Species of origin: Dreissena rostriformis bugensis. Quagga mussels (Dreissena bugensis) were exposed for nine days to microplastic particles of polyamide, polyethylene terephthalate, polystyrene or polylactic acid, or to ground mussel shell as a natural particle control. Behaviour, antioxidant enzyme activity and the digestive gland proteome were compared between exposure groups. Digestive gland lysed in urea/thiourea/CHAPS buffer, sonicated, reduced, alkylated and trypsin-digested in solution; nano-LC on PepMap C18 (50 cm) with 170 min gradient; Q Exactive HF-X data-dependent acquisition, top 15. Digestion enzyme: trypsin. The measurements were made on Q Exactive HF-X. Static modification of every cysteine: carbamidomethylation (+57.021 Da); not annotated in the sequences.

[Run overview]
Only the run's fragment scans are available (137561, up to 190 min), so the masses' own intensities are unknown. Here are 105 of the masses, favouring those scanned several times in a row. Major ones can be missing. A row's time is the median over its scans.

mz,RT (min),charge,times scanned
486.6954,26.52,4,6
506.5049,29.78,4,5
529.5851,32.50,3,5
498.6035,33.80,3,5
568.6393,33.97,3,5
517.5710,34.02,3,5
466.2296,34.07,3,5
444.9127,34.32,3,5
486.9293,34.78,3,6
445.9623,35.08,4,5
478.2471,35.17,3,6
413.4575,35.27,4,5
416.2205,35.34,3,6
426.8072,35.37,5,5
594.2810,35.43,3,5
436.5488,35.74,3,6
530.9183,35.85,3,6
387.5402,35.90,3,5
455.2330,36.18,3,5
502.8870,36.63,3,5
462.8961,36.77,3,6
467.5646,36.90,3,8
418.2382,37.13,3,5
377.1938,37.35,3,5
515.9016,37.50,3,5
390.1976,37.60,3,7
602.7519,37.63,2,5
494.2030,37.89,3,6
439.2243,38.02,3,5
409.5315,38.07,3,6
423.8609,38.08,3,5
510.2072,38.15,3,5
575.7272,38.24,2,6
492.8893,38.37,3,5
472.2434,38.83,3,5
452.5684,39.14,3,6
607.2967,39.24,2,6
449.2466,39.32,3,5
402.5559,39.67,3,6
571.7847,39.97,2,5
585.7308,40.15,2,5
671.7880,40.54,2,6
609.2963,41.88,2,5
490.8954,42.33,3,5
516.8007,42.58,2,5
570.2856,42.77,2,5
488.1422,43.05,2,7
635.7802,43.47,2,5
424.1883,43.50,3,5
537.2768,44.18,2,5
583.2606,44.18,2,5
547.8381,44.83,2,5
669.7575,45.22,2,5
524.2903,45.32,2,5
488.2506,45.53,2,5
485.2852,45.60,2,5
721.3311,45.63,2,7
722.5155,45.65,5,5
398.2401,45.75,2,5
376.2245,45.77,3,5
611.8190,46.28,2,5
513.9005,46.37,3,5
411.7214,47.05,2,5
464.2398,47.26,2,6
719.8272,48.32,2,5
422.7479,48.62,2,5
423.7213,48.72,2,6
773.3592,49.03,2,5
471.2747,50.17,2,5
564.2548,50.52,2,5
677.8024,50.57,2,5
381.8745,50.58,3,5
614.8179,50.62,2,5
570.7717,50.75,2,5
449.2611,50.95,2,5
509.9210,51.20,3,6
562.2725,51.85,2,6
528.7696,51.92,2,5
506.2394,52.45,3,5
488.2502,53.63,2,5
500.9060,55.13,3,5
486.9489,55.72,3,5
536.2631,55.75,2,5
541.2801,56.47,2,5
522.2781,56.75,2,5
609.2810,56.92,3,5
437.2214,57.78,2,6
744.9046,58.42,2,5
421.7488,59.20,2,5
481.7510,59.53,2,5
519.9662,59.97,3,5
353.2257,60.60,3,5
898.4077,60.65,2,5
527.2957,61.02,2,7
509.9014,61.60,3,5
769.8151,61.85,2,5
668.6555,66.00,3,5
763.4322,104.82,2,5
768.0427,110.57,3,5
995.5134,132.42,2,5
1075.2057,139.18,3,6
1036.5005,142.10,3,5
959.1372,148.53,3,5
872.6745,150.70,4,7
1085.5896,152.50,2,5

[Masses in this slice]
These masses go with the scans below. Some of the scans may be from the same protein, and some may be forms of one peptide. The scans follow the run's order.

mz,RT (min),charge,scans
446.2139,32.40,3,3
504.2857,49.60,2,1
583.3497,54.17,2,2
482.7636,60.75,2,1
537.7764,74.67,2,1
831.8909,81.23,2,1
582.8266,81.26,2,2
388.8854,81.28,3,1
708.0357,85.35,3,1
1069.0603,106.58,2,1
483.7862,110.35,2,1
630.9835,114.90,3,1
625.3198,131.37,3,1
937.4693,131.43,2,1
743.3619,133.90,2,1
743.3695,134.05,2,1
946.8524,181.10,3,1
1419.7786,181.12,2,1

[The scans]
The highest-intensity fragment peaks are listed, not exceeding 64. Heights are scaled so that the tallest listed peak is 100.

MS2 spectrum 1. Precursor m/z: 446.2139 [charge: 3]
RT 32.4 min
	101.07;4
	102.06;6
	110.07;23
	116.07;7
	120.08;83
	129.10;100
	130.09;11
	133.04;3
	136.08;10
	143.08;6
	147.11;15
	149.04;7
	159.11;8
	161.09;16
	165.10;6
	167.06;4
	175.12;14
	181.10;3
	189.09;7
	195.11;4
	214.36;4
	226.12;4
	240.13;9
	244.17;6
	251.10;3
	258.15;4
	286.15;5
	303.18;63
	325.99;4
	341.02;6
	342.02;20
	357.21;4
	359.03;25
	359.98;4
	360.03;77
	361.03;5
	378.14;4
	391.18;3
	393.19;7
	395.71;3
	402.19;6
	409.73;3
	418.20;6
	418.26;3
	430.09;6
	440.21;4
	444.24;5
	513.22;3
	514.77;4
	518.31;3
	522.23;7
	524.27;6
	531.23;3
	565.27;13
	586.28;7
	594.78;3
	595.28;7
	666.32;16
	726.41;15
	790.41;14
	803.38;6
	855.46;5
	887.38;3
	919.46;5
Explained peaks: 175.12 (y(1)), 303.18 (y(2)), 418.20 (y(3)), 565.27 (y(4)), 666.32 (y(5)), 803.38 (y(6)), 402.19 (y(6) 2+), 595.28 (y(9) 2+), 286.15 (y(2)-NH3), 393.19 (y(6)-H2O 2+), 522.23 (y(8)-H2O 2+), 586.28 (y(9)-H2O 2+), 440.21 (p-H2O 3+), 101.07 (imm. Q), 102.06 (imm. E), 110.07 (imm. H), 120.08 (imm. F)
Proposed peptide: FKEEHTFDQR (prob. 99%)
From: Gamma-aminobutyric acid receptor-associated protein-like 2 (DPMN_177804, A0A9D4ECW2, Dreissena polymorpha)

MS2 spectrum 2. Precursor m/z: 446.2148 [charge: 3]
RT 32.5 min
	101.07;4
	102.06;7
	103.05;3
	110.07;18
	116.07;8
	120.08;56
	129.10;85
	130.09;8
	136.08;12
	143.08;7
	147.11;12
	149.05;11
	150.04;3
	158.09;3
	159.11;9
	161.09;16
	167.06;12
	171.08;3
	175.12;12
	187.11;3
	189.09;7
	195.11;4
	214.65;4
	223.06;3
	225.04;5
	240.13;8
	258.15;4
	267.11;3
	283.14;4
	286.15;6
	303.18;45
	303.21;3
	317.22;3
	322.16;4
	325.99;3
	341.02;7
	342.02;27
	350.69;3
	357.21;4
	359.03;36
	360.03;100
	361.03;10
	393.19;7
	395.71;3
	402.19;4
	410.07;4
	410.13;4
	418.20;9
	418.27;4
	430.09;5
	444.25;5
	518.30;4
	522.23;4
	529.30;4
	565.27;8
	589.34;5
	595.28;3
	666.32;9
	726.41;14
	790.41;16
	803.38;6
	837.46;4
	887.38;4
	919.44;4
The same precursor as scan 1 and at about the same time. The peaks in common include that scan's y(1), y(2), y(3), y(4), y(5), y(6), y(6) 2+ and y(9) 2+.
Explained peaks: 175.12 (y(1)), 303.18 (y(2)), 418.20 (y(3)), 565.27 (y(4)), 283.14 (y(4) 2+), 666.32 (y(5)), 803.38 (y(6)), 402.19 (y(6) 2+), 595.28 (y(9) 2+), 919.44 (b(7)), 158.09 (y(1)-NH3), 286.15 (y(2)-NH3), 393.19 (y(6)-H2O 2+), 522.23 (y(8)-H2O 2+), 101.07 (imm. Q), 102.06 (imm. E), 110.07 (imm. H), 120.08 (imm. F)
Proposed peptide: FKEEHTFDQR (prob. 99%)
From: Gamma-aminobutyric acid receptor-associated protein-like 2 (DPMN_177804, A0A9D4ECW2, Dreissena polymorpha)

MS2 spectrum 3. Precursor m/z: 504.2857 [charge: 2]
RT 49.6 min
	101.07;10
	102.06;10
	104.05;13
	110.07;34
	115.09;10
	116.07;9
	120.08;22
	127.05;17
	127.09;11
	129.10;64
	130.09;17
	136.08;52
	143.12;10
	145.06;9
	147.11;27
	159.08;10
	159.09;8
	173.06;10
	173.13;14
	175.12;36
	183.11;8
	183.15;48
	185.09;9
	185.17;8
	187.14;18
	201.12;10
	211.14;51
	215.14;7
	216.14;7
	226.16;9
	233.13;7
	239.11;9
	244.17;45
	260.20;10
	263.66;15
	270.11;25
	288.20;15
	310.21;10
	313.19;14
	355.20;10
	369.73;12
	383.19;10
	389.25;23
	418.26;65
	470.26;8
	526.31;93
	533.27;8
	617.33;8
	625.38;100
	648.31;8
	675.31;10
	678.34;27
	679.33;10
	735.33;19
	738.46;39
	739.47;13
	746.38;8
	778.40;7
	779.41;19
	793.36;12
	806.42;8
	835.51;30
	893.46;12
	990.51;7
Explained peaks: 175.12 (y(1)), 288.20 (y(2)), 389.25 (y(3)), 526.31 (y(4)), 263.66 (y(4) 2+), 625.38 (y(5)), 313.19 (y(5) 2+), 738.46 (y(6)), 369.73 (y(6) 2+), 835.51 (y(7)), 418.26 (y(7) 2+), 173.06 (b(2)), 270.11 (b(3)), 383.19 (b(4)), 145.06 (a(2)), 355.20 (a(4)), 183.15 (PL-CO internal), 187.14 (TL-CO internal), 211.14 (PL internal), 215.14 (TL internal), 239.11 (HT internal), 310.21 (PLV internal), 110.07 (imm. H)
Proposed peptide: GDPLVHTLR (prob. 99%)
From: Very long-chain fatty acid transport protein (DPMN_100662, A0A9D4R8E7, Dreissena polymorpha)

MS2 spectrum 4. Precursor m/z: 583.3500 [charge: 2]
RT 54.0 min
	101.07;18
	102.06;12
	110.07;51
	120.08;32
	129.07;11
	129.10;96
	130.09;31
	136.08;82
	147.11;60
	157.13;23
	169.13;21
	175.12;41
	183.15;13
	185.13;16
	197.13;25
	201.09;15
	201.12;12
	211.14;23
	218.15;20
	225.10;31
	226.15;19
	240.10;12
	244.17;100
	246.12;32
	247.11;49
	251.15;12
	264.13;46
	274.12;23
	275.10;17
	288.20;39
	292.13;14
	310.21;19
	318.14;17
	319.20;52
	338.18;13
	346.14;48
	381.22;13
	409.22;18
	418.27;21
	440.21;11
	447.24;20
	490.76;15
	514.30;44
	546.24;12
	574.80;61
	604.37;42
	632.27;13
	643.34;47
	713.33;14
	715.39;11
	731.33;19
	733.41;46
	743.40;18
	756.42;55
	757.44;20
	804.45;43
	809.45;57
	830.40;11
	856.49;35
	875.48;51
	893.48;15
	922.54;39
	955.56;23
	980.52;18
Explained peaks: 147.11 (y(1)), 244.17 (y(2)), 743.40 (y(6)), 856.49 (y(7)), 955.56 (y(8)), 211.14 (b(2)), 310.21 (b(3)), 922.54 (b(8)), 129.10 (y(1)-H2O), 130.09 (y(1)-NH3), 226.15 (y(2)-H2O), 183.15 (a(2)), 102.06 (imm. E)
Proposed peptide: IPVIVERDPK (prob. 99%)
From: Gamma-aminobutyric acid receptor-associated protein-like 2 (DPMN_177804, A0A9D4ECW2, Dreissena polymorpha)
Likely co-fragmented peptide: QYAAESVVTAK, 2+, precursor 583.81. Ions: 218.15 (y(2)), 292.13 (b(2)), 319.20 (y(3)), 418.27 (y(4)), 604.37 (y(6)), 733.41 (y(7)), 804.45 (y(8)), 875.48 (y(9))

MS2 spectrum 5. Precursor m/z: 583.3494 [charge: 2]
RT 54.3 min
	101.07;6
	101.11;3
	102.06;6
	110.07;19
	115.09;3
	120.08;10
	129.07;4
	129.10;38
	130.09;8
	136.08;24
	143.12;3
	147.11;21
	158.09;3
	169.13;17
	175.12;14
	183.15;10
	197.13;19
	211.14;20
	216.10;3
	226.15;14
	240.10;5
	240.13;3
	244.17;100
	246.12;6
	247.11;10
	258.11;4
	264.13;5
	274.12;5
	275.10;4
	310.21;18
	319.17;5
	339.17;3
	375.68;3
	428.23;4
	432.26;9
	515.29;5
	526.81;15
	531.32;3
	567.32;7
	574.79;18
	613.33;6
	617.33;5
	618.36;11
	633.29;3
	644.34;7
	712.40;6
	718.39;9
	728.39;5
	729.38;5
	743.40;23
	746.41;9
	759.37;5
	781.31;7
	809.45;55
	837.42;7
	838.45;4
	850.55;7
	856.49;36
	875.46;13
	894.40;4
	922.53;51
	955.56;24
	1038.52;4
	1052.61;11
The same precursor as scan 4 and at about the same time. The peaks in common include that scan's b(2), b(3), b(8), y(1), y(2), y(6), y(7) and y(8).
Explained peaks: 147.11 (y(1)), 244.17 (y(2)), 515.29 (y(4)), 644.34 (y(5)), 743.40 (y(6)), 856.49 (y(7)), 955.56 (y(8)), 1052.61 (y(9)), 526.81 (y(9) 2+), 211.14 (b(2)), 310.21 (b(3)), 922.53 (b(8)), 129.10 (y(1)-H2O), 130.09 (y(1)-NH3), 226.15 (y(2)-H2O), 183.15 (a(2)), 169.13 (PV-CO internal), 197.13 (PV internal), 101.11 (imm. K), 102.06 (imm. E)
Proposed peptide: IPVIVERDPK (prob. 99%)
From: Gamma-aminobutyric acid receptor-associated protein-like 2 (DPMN_177804, A0A9D4ECW2, Dreissena polymorpha)

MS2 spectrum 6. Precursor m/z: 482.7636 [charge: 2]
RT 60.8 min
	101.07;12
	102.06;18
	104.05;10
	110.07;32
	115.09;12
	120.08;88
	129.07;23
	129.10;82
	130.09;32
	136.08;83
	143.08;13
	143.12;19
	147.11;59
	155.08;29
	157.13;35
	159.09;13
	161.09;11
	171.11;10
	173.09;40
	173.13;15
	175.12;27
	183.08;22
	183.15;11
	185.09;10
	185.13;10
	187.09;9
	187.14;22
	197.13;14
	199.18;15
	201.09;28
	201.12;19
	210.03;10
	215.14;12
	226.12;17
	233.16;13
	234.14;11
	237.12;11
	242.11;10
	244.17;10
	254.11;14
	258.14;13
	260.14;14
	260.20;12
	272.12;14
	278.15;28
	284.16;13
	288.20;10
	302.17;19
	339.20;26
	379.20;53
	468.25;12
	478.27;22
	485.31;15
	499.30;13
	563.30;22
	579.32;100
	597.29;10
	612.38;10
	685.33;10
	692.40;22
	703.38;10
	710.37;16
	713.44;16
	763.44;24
Explained peaks: 147.11 (y(1)), 278.15 (y(2)), 379.20 (y(3)), 478.27 (y(4)), 579.32 (y(5)), 692.40 (y(6)), 763.44 (y(7)), 201.09 (b(2)), 272.12 (b(3)), 129.10 (y(1)-H2O), 130.09 (y(1)-NH3), 183.08 (b(2)-H2O), 254.11 (b(3)-H2O), 468.25 (b(5)-H2O), 102.06 (a(1)), 173.09 (a(2)), 284.16 (TVT-H2O internal), 302.17 (TVT internal), 104.05 (imm. M)
Proposed peptide: EAAITVTMK as its M+1 isotope (prob. 99%)
From: Very long-chain fatty acid transport protein (DPMN_100662, A0A9D4R8E7, Dreissena polymorpha)

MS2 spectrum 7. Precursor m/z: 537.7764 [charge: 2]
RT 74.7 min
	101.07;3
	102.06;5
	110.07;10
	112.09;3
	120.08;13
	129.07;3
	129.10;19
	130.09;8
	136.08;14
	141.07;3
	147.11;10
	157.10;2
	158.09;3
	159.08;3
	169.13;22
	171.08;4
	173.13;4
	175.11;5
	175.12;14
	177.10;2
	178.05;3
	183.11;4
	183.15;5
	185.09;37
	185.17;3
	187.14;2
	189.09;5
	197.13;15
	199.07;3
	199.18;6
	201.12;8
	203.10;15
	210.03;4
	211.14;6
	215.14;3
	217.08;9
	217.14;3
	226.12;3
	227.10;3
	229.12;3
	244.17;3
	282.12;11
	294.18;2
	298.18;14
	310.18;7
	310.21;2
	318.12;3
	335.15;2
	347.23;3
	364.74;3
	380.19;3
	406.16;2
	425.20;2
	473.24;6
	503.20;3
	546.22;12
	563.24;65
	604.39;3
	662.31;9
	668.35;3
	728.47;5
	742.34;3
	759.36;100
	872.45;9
Explained peaks: 175.12 (y(1)), 335.15 (y(2)), 563.24 (y(4)), 282.12 (y(4) 2+), 662.31 (y(5)), 759.36 (y(6)), 380.19 (y(6) 2+), 872.45 (y(7)), 203.10 (b(2)), 158.09 (y(1)-NH3), 318.12 (y(2)-NH3), 546.22 (y(4)-NH3), 742.34 (y(6)-NH3), 185.09 (b(2)-H2O), 298.18 (b(3)-H2O), 175.11 (a(2)), 169.13 (PV-CO internal), 183.15 (LP-CO internal), 187.14 (TL-CO internal), 197.13 (PV internal), 211.14 (LP internal), 215.14 (TL internal), 294.18 (PVP internal), 310.21 (LPV internal), 112.09 (imm. R-NH3)
Proposed peptide: TTLPVPMCR (prob. 99%)
From: Very long-chain fatty acid transport protein (DPMN_100662, A0A9D4R8E7, Dreissena polymorpha)

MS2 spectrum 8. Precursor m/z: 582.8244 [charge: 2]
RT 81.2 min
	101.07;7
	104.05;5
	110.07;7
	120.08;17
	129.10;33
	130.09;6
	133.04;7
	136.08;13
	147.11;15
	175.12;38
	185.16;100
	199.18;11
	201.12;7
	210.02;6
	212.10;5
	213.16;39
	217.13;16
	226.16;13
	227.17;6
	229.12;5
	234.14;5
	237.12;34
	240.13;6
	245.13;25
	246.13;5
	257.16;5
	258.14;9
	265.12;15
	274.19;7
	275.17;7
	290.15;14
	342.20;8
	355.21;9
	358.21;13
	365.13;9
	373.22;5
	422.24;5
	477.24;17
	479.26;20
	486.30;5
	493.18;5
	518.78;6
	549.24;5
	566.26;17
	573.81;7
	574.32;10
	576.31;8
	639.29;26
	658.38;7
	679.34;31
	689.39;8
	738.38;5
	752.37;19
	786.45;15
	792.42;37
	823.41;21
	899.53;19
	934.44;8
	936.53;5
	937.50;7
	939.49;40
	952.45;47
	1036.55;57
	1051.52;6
Explained peaks: 175.12 (y(1)), 290.15 (y(2)), 566.26 (y(4)), 679.34 (y(5)), 792.42 (y(6)), 939.49 (y(7)), 1036.55 (y(8)), 518.78 (y(8) 2+), 226.16 (b(2)), 373.22 (b(3)), 486.30 (b(4)), 355.21 (b(3)-H2O), 573.81 (p-H2O 2+), 358.21 (PFI internal), 120.08 (imm. F), 574.32 (p-H2O 2+ isotope)
Proposed peptide: KPFIIFEDR (prob. 99%)
From: Very long-chain fatty acid transport protein (DPMN_100662, A0A9D4R8E7, Dreissena polymorpha)

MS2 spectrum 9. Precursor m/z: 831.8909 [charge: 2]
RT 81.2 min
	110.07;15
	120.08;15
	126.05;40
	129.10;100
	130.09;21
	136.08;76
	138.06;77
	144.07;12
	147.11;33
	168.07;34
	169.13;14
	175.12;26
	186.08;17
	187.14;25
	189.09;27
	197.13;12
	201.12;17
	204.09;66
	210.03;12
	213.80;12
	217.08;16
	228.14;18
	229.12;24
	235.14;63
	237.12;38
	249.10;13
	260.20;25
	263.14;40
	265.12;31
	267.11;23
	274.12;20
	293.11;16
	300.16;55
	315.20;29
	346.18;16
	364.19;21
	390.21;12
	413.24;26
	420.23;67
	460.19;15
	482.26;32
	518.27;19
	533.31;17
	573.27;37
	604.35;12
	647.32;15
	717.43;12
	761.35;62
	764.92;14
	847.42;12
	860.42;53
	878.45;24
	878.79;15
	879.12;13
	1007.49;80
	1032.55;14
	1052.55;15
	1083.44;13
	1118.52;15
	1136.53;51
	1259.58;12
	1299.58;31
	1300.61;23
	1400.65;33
Explained peaks: 175.12 (y(1)), 390.21 (y(3)), 518.27 (y(4)), 647.32 (y(5)), 761.35 (y(6)), 860.42 (y(7)), 1007.49 (y(8)), 1136.53 (y(9)), 1400.65 (y(11)), 263.14 (b(2)), 364.19 (b(3)), 1118.52 (y(9)-H2O), 346.18 (b(3)-H2O), 235.14 (a(2)), 120.08 (imm. F), 136.08 (imm. Y)
Proposed peptide: VYTYEFVNEQTNR (prob. 99%)
From: Very long-chain fatty acid transport protein (DPMN_100662, A0A9D4R8E7, Dreissena polymorpha)

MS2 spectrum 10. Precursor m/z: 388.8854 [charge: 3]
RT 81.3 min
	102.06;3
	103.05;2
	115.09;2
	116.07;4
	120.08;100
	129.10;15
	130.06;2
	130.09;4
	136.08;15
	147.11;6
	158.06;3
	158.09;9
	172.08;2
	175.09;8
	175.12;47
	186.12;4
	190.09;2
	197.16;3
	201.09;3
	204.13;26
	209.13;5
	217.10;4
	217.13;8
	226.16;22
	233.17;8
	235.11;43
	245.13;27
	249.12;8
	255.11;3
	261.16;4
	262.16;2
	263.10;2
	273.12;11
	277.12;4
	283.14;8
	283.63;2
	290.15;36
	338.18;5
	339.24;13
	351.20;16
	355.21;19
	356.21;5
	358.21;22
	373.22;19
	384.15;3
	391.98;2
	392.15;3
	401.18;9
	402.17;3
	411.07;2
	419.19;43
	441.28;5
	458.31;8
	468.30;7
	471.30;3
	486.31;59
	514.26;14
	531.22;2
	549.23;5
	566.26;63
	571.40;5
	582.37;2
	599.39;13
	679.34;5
The same neutral mass as scan 8, in a different charge state and at about the same time. Recurring here: scan 8's b(2), b(3), b(4), y(1), y(2), y(4) and y(5).
Explained peaks: 175.12 (y(1)), 290.15 (y(2)), 419.19 (y(3)), 566.26 (y(4)), 283.63 (y(4) 2+), 679.34 (y(5)), 226.16 (b(2)), 373.22 (b(3)), 486.31 (b(4)), 599.39 (b(5)), 158.09 (y(1)-NH3), 273.12 (y(2)-NH3), 401.18 (y(3)-H2O), 201.09 (y(3)-H2O 2+), 549.23 (y(4)-NH3), 209.13 (b(2)-NH3), 355.21 (b(3)-H2O), 468.30 (b(4)-H2O), 458.31 (a(4)), 571.40 (a(5)), 217.13 (PF-CO internal), 233.17 (FI-CO internal), 245.13 (PF internal), 249.12 (FE-CO internal), 261.16 (FI internal), 277.12 (FE internal), 358.21 (PFI internal), 392.15 (FED internal), 471.30 (PFII internal), 102.06 (imm. E), 120.08 (imm. F)
Proposed peptide: KPFIIFEDR (prob. 99%)
From: Very long-chain fatty acid transport protein (DPMN_100662, A0A9D4R8E7, Dreissena polymorpha)

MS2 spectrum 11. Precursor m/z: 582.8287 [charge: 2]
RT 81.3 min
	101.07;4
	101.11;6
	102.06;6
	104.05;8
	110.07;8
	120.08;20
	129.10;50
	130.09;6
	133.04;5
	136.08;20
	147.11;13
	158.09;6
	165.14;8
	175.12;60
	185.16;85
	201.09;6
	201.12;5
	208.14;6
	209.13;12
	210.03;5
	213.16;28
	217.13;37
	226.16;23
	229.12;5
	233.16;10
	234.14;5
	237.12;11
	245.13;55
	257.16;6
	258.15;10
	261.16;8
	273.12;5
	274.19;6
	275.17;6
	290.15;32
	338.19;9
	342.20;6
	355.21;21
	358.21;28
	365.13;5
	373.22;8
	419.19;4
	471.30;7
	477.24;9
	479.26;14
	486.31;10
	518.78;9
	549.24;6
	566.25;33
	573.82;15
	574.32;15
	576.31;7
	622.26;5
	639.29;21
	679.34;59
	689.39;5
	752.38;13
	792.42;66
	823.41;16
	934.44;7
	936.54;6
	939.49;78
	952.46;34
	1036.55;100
Same neutral mass as scan 10, in a different charge state and at about the same time. The peaks in common include scan 10's b(2), b(3), b(4), y(1), y(2), y(3), y(4) and y(5).
Explained peaks: 175.12 (y(1)), 290.15 (y(2)), 419.19 (y(3)), 566.25 (y(4)), 679.34 (y(5)), 792.42 (y(6)), 939.49 (y(7)), 1036.55 (y(8)), 518.78 (y(8) 2+), 226.16 (b(2)), 373.22 (b(3)), 486.31 (b(4)), 158.09 (y(1)-NH3), 273.12 (y(2)-NH3), 208.14 (b(2)-H2O), 209.13 (b(2)-NH3), 355.21 (b(3)-H2O), 101.11 (a(1)), 573.82 (p-H2O 2+), 217.13 (PF-CO internal), 233.16 (FI-CO internal), 245.13 (PF internal), 261.16 (FI internal), 358.21 (PFI internal), 471.30 (PFII internal), 102.06 (imm. E), 120.08 (imm. F), 574.32 (p-H2O 2+ isotope)
Proposed peptide: KPFIIFEDR (prob. 90%)
From: Very long-chain fatty acid transport protein (DPMN_100662, A0A9D4R8E7, Dreissena polymorpha)

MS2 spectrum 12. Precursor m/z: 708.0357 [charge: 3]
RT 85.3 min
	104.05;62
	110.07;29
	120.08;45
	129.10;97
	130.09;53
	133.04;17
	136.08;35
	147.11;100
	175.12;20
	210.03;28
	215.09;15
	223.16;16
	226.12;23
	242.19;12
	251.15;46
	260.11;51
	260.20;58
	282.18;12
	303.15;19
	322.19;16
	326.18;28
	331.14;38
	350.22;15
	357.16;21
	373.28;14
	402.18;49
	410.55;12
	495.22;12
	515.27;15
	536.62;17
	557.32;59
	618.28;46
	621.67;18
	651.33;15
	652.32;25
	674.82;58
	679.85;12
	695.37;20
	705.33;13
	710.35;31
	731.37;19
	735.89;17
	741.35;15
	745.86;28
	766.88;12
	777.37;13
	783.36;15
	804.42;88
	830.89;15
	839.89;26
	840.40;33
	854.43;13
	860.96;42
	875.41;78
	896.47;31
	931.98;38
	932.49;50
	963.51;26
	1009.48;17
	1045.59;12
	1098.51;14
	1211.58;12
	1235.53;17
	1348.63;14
Explained peaks: 147.11 (y(1)), 260.20 (y(2)), 373.28 (y(3)), 557.32 (y(10) 2+), 735.89 (y(13) 2+), 804.42 (y(14) 2+), 860.96 (y(15) 2+), 896.47 (y(16) 2+), 621.67 (y(17) 3+), 260.11 (b(3)), 331.14 (b(4)), 402.18 (b(5)), 515.27 (b(6)), 652.32 (b(7)), 1009.48 (b(10)), 839.89 (b(16) 2+), 875.41 (b(17) 2+), 129.10 (y(1)-H2O), 130.09 (y(1)-NH3), 242.19 (y(2)-H2O), 830.89 (b(16)-H2O 2+), 303.15 (a(4)), 223.16 (IH-CO internal), 251.15 (IH internal), 322.19 (AIH internal), 495.22 (HLED internal), 104.05 (imm. M), 110.07 (imm. H), 840.40 (b(16) 2+ isotope)
Proposed peptide: AGMAAIHLEDDKEPT[+27.9949]AAILK (prob. 80%)
From: Very long-chain fatty acid transport protein (DPMN_100662, A0A9D4R8E7, Dreissena polymorpha), if the peptide is right

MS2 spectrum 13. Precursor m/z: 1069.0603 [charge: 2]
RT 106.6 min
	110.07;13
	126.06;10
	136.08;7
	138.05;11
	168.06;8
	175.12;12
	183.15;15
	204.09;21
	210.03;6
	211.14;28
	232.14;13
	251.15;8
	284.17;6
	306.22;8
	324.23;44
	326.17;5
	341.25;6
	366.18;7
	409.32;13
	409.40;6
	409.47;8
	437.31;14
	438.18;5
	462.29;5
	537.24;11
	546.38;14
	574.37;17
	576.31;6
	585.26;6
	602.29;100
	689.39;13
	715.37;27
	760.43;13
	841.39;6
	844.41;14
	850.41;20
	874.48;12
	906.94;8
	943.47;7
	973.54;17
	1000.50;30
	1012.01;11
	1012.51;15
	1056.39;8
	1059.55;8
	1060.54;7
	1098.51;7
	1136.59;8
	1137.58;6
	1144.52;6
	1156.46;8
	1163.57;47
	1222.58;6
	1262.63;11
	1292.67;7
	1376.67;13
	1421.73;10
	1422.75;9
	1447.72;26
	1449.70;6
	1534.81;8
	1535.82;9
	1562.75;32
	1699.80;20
Explained peaks: 175.12 (y(1)), 232.14 (y(2)), 602.29 (y(6)), 715.37 (y(7)), 844.41 (y(8)), 943.47 (y(9)), 1000.50 (y(10)), 1163.57 (y(11)), 1262.63 (y(12)), 1376.67 (y(13)), 1447.72 (y(14)), 1562.75 (y(15)), 1699.80 (y(16)), 850.41 (y(16) 2+), 906.94 (y(17) 2+), 1012.01 (y(19) 2+), 211.14 (b(2)), 324.23 (b(3)), 437.31 (b(4)), 574.37 (b(5)), 689.39 (b(6)), 760.43 (b(7)), 874.48 (b(8)), 973.54 (b(9)), 1136.59 (b(10)), 1421.73 (b(13)), 1534.81 (b(14)), 585.26 (y(6)-NH3), 841.39 (y(16)-H2O 2+), 306.22 (b(3)-H2O), 183.15 (a(2)), 409.32 (a(4)), 546.38 (a(5)), 1059.55 (p-H2O 2+), 251.15 (IH internal), 576.31 (PIIHD internal), 110.07 (imm. H), 136.08 (imm. Y), 1012.51 (y(19) 2+ isotope), 1535.82 (b(14) isotope)
Proposed peptide: LPIIHDANVYGVEIPGSEGR as its M+1 isotope (prob. 99%)
From: Very long-chain fatty acid transport protein (DPMN_100662, A0A9D4R8E7, Dreissena polymorpha)

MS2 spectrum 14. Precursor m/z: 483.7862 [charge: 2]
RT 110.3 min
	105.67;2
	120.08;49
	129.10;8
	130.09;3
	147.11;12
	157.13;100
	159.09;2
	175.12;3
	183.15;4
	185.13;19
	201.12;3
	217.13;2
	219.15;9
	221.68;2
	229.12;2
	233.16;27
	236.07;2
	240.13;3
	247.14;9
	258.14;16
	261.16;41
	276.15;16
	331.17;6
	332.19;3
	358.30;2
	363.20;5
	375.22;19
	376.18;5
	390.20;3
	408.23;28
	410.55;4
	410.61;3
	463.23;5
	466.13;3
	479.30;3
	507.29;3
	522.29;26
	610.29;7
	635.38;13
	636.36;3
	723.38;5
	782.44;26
Explained peaks: 147.11 (y(1)), 276.15 (y(2)), 375.22 (y(3)), 522.29 (y(4)), 635.38 (y(5)), 782.44 (y(6)), 185.13 (b(2)), 332.19 (b(3)), 129.10 (y(1)-H2O), 130.09 (y(1)-NH3), 258.14 (y(2)-H2O), 157.13 (a(2)), 201.12 (VE-CO internal), 219.15 (FV-CO internal), 229.12 (VE internal), 233.16 (IF-CO internal), 247.14 (FV internal), 261.16 (IF internal), 376.18 (FVE internal), 408.23 (FLF internal), 120.08 (imm. F)
Proposed peptide: AIFLFVEK (prob. 99%)
From: Gamma-aminobutyric acid receptor-associated protein-like 2 (DPMN_177804, A0A9D4ECW2, Dreissena polymorpha)

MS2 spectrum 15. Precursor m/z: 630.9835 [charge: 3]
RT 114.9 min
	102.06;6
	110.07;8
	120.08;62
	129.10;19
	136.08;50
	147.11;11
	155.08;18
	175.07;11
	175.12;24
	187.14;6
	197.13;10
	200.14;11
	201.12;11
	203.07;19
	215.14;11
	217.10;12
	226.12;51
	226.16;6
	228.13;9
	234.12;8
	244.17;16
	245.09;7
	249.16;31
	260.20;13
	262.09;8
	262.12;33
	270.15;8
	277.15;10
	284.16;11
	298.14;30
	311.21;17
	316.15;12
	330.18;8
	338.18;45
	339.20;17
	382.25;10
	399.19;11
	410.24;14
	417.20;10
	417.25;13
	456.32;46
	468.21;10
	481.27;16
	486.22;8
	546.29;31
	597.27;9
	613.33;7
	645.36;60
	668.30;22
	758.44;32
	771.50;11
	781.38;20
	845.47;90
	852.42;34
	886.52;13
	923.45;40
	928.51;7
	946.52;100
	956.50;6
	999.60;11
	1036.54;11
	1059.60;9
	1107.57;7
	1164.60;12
Explained peaks: no ion series assigned
Proposed peptide: no confident match

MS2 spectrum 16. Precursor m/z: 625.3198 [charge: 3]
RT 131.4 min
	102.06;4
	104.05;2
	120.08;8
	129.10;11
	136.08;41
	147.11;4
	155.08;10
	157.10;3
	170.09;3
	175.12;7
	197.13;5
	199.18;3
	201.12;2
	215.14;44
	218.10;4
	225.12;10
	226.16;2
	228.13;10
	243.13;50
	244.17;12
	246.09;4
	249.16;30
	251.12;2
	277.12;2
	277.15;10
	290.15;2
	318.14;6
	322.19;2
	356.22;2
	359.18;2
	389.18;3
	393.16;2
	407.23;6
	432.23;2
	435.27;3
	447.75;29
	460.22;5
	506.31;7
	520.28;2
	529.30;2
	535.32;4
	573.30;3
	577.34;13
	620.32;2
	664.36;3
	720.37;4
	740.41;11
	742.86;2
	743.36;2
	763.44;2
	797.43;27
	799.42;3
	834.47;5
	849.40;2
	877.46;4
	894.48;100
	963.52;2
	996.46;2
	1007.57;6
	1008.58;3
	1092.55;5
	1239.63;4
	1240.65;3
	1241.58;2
Explained peaks: 147.11 (y(1)), 244.17 (y(2)), 407.23 (y(3)), 535.32 (y(4)), 664.36 (y(5)), 763.44 (y(6)), 834.47 (y(7)), 963.52 (y(8)), 1092.55 (y(9)), 1239.63 (y(10)), 620.32 (y(10) 2+), 742.86 (y(12) 2+), 277.15 (b(2)), 129.10 (y(1)-H2O), 226.16 (y(2)-H2O), 249.16 (a(2)), 359.18 (INM internal), 393.16 (NMF internal), 520.28 (VEKY internal), 102.06 (imm. E), 104.05 (imm. M), 120.08 (imm. F), 136.08 (imm. Y), 743.36 (y(12) 2+ isotope)
Proposed peptide: YLINMFEEAVEKYPK (prob. 99%)
From: Very long-chain fatty acid transport protein (DPMN_100662, A0A9D4R8E7, Dreissena polymorpha)

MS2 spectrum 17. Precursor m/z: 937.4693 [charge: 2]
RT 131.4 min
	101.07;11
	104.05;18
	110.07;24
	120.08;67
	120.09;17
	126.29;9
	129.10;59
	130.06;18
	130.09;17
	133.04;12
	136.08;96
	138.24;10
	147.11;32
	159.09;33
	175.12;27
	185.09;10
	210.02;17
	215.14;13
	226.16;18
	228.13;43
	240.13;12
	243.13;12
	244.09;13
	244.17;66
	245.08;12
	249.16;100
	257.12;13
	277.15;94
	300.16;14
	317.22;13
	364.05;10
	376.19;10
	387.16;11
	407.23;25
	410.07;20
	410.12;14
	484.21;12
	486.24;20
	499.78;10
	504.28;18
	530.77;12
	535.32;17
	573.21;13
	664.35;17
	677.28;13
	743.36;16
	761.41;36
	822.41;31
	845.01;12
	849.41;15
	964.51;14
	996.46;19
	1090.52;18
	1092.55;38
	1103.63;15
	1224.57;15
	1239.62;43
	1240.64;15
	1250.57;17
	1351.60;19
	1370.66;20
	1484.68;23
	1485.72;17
Same neutral mass as scan 16, in a different charge state and at about the same time. The peaks in common include that scan's b(2), y(1), y(2), y(3), y(4), y(9) and y(10).
Explained peaks: 147.11 (y(1)), 244.17 (y(2)), 407.23 (y(3)), 535.32 (y(4)), 1092.55 (y(9)), 1239.62 (y(10)), 1370.66 (y(11)), 1484.68 (y(12)), 277.15 (b(2)), 504.28 (b(4)), 129.10 (y(1)-H2O), 130.09 (y(1)-NH3), 226.16 (y(2)-H2O), 249.16 (a(2)), 228.13 (IN internal), 300.16 (EAV internal), 104.05 (imm. M), 120.08 (imm. F), 136.08 (imm. Y)
Proposed peptide: YLINMFEEAVEKYPK (prob. 99%)
From: Very long-chain fatty acid transport protein (DPMN_100662, A0A9D4R8E7, Dreissena polymorpha)

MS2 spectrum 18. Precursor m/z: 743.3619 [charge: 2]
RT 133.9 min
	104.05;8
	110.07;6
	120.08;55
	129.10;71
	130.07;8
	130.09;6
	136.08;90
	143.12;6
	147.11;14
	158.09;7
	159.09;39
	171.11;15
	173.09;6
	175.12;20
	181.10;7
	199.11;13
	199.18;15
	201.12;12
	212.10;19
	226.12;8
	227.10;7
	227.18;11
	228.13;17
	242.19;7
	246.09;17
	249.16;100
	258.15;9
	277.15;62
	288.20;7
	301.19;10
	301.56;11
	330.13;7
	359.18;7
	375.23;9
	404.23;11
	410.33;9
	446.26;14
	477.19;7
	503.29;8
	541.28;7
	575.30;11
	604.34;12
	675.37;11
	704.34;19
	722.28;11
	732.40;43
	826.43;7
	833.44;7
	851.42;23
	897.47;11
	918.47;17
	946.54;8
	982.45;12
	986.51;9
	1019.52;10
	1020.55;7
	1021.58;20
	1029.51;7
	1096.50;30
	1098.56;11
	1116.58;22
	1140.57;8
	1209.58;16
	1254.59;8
Against scan 17, this peptide measures about 388.21 Da lighter. Shared peaks include scan 17's b(2) and y(1). Shifted by that mass: that scan's y(9) to 704.34 (y(6) here), y(10) to 851.42 (y(7) here), y(11) to 982.45 (y(8) here).
Explained peaks: 147.11 (y(1)), 375.23 (y(3)), 446.26 (y(4)), 575.30 (y(5)), 704.34 (y(6)), 851.42 (y(7)), 982.45 (y(8)), 1096.50 (y(9)), 1209.58 (y(10)), 277.15 (b(2)), 129.10 (y(1)-H2O), 130.09 (y(1)-NH3), 258.15 (y(2)-H2O), 249.16 (a(2)), 143.12 (AV-CO internal), 171.11 (AV internal), 199.18 (LI-CO internal), 227.18 (LI internal), 228.13 (IN internal), 246.09 (NM internal), 330.13 (EEA internal), 359.18 (INM internal), 477.19 (FEEA internal), 104.05 (imm. M), 120.08 (imm. F), 136.08 (imm. Y)
Proposed peptide: YLINMFEEAVEK (prob. 90%)
From: Very long-chain fatty acid transport protein (DPMN_100662, A0A9D4R8E7, Dreissena polymorpha)

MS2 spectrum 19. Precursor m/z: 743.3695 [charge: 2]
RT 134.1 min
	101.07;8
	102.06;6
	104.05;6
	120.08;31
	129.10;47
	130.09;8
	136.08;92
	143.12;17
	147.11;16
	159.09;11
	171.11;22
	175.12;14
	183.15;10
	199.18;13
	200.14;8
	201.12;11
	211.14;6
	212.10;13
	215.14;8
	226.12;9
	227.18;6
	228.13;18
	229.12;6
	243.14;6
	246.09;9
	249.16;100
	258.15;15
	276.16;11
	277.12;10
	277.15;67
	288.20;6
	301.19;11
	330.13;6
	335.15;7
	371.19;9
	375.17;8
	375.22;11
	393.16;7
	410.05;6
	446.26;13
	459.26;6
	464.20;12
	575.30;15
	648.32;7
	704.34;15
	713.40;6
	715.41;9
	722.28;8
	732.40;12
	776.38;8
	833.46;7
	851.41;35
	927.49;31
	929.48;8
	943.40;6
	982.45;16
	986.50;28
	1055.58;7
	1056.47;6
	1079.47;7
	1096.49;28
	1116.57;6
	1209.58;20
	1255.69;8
Same precursor as scan 18 and at about the same time. Recurring here: that scan's y(3), y(4), y(5), y(6), y(7), y(8), y(9) and y(10).
Explained peaks: 147.11 (y(1)), 276.16 (y(2)), 375.22 (y(3)), 446.26 (y(4)), 575.30 (y(5)), 704.34 (y(6)), 851.41 (y(7)), 982.45 (y(8)), 1096.49 (y(9)), 1209.58 (y(10)), 277.15 (b(2)), 129.10 (y(1)-H2O), 130.09 (y(1)-NH3), 258.15 (y(2)-H2O), 1079.47 (y(9)-NH3), 249.16 (a(2)), 143.12 (AV-CO internal), 171.11 (AV internal), 199.18 (LI-CO internal), 200.14 (IN-CO internal), 201.12 (VE-CO internal), 227.18 (LI internal), 228.13 (IN internal), 229.12 (VE internal), 246.09 (NM internal), 277.12 (FE internal), 330.13 (EEA internal), 393.16 (NMF internal), 102.06 (imm. E), 104.05 (imm. M), 120.08 (imm. F), 136.08 (imm. Y)
Proposed peptide: YLINMFEEAVEK (prob. 99%)
From: Very long-chain fatty acid transport protein (DPMN_100662, A0A9D4R8E7, Dreissena polymorpha)

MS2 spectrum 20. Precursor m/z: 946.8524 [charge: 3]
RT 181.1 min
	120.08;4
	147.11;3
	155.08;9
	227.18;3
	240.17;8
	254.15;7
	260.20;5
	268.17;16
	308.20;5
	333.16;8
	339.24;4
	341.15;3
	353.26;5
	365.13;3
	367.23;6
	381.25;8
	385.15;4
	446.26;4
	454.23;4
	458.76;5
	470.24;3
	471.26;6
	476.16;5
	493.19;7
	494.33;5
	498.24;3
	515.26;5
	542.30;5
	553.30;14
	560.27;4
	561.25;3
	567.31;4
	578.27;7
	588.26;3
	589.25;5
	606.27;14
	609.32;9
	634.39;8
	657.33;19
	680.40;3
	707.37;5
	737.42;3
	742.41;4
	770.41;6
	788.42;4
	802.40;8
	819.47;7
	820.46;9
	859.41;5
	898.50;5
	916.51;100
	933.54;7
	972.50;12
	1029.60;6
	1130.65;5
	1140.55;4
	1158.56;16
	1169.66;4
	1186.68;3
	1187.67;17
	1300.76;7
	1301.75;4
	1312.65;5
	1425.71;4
Explained peaks: 147.11 (y(1)), 260.20 (y(2)), 446.26 (y(4)), 609.32 (y(5)), 819.47 (y(7)), 916.51 (y(8)), 458.76 (y(8) 2+), 1029.60 (y(9)), 333.16 (b(3)), 493.19 (b(4)), 606.27 (b(5)), 802.40 (b(7)), 476.16 (b(4)-NH3), 588.26 (b(5)-H2O), 589.25 (b(5)-NH3), 578.27 (a(5)), 268.17 (PVA internal), 308.20 (IPP internal), 341.15 (GEPG internal), 365.13 (GFC internal), 381.25 (IPVA internal), 470.24 (CIPV internal), 471.26 (PPIY internal), 494.33 (PGLLL internal), 542.30 (PPIYA internal), 560.27 (PIYAD internal), 567.31 (PVAIGE internal), 657.33 (PPIYAD internal), 120.08 (imm. F)
Proposed peptide: QGFCIPVAIGEPGLLLGSIPPIYADLK (prob. 90%)
From: Very long-chain fatty acid transport protein (DPMN_100662, A0A9D4R8E7, Dreissena polymorpha)

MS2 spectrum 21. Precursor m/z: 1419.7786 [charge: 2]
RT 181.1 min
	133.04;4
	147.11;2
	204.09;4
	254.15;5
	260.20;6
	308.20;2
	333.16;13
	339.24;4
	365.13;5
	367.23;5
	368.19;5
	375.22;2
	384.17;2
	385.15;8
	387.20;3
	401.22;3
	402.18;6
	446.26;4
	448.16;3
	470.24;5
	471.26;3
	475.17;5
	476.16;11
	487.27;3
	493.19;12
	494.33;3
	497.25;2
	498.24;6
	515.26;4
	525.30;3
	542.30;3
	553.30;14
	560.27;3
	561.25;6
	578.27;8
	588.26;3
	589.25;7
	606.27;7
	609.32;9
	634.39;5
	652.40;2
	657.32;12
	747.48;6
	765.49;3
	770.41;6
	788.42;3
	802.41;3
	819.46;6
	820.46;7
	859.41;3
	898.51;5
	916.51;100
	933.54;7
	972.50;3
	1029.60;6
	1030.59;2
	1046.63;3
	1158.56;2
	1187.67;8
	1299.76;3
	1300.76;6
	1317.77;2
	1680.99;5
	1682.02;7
The same neutral mass as scan 20, in a different charge state and at about the same time. Shared peaks include that scan's b(5), y(1), y(2), y(4), y(5), y(7), y(8) and y(9).
Explained peaks: 147.11 (y(1)), 260.20 (y(2)), 375.22 (y(3)), 446.26 (y(4)), 609.32 (y(5)), 819.46 (y(7)), 916.51 (y(8)), 1029.60 (y(9)), 898.51 (y(17) 2+), 333.16 (b(3)), 493.19 (b(4)), 606.27 (b(5)), 475.17 (b(4)-H2O), 476.16 (b(4)-NH3), 588.26 (b(5)-H2O), 589.25 (b(5)-NH3), 578.27 (a(5)), 308.20 (IPP internal), 365.13 (GFC internal), 470.24 (CIPV internal), 471.26 (PPIY internal), 494.33 (PGLLL internal), 542.30 (PPIYA internal), 560.27 (PIYAD internal), 657.32 (PPIYAD internal), 133.04 (imm. C(cam)), 820.46 (y(7) isotope)
Proposed peptide: QGFCIPVAIGEPGLLLGSIPPIYADLK (prob. 98%)
From: Very long-chain fatty acid transport protein (DPMN_100662, A0A9D4R8E7, Dreissena polymorpha)

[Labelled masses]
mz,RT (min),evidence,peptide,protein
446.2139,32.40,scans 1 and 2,FKEEHTFDQR,Gamma-aminobutyric acid receptor-associated protein-like 2 (A0A9D4ECW2)
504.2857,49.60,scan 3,GDPLVHTLR,Very long-chain fatty acid transport protein (A0A9D4R8E7)
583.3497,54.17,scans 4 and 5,IPVIVERDPK,Gamma-aminobutyric acid receptor-associated protein-like 2 (A0A9D4ECW2)
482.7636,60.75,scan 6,EAAITVTMK as its M+1 isotope,Very long-chain fatty acid transport protein (A0A9D4R8E7)
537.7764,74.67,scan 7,TTLPVPMCR,Very long-chain fatty acid transport protein (A0A9D4R8E7)
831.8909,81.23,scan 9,VYTYEFVNEQTNR,Very long-chain fatty acid transport protein (A0A9D4R8E7)
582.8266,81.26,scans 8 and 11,KPFIIFEDR,Very long-chain fatty acid transport protein (A0A9D4R8E7)
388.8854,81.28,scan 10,KPFIIFEDR,Very long-chain fatty acid transport protein (A0A9D4R8E7)
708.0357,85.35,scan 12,AGMAAIHLEDDKEPT[+27.9949]AAILK (uncertain),"Very long-chain fatty acid transport protein (A0A9D4R8E7), if the peptide is right"
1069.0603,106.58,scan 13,LPIIHDANVYGVEIPGSEGR as its M+1 isotope,Very long-chain fatty acid transport protein (A0A9D4R8E7)
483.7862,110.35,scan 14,AIFLFVEK,Gamma-aminobutyric acid receptor-associated protein-like 2 (A0A9D4ECW2)
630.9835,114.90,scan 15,no label,-
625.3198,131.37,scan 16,YLINMFEEAVEKYPK,Very long-chain fatty acid transport protein (A0A9D4R8E7)
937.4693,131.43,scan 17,YLINMFEEAVEKYPK,Very long-chain fatty acid transport protein (A0A9D4R8E7)
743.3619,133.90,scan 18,YLINMFEEAVEK,Very long-chain fatty acid transport protein (A0A9D4R8E7)
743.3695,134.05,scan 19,YLINMFEEAVEK,Very long-chain fatty acid transport protein (A0A9D4R8E7)
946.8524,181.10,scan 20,QGFCIPVAIGEPGLLLGSIPPIYADLK,Very long-chain fatty acid transport protein (A0A9D4R8E7)
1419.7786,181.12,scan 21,QGFCIPVAIGEPGLLLGSIPPIYADLK,Very long-chain fatty acid transport protein (A0A9D4R8E7)

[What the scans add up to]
- Scans 1, 2, 4, 5 and 14: 3 peptides of Gamma-aminobutyric acid receptor-associated protein-like 2 (DPMN_177804, A0A9D4ECW2, Dreissena polymorpha). These scans cover residues 5-14, 29-38 and 75-82 of its 118 residues.
- Scans 3, 6, 7, 8, 9, 10, 11, 13, 16, 17, 18, 19, 20 and 21: 9 peptides of Very long-chain fatty acid transport protein (DPMN_100662, A0A9D4R8E7, Dreissena polymorpha). These scans cover residues 56-92, 141-149, 202-210, 415-441, 509-528 and 572-580 of its 627 residues. Scan 12 may belong here too.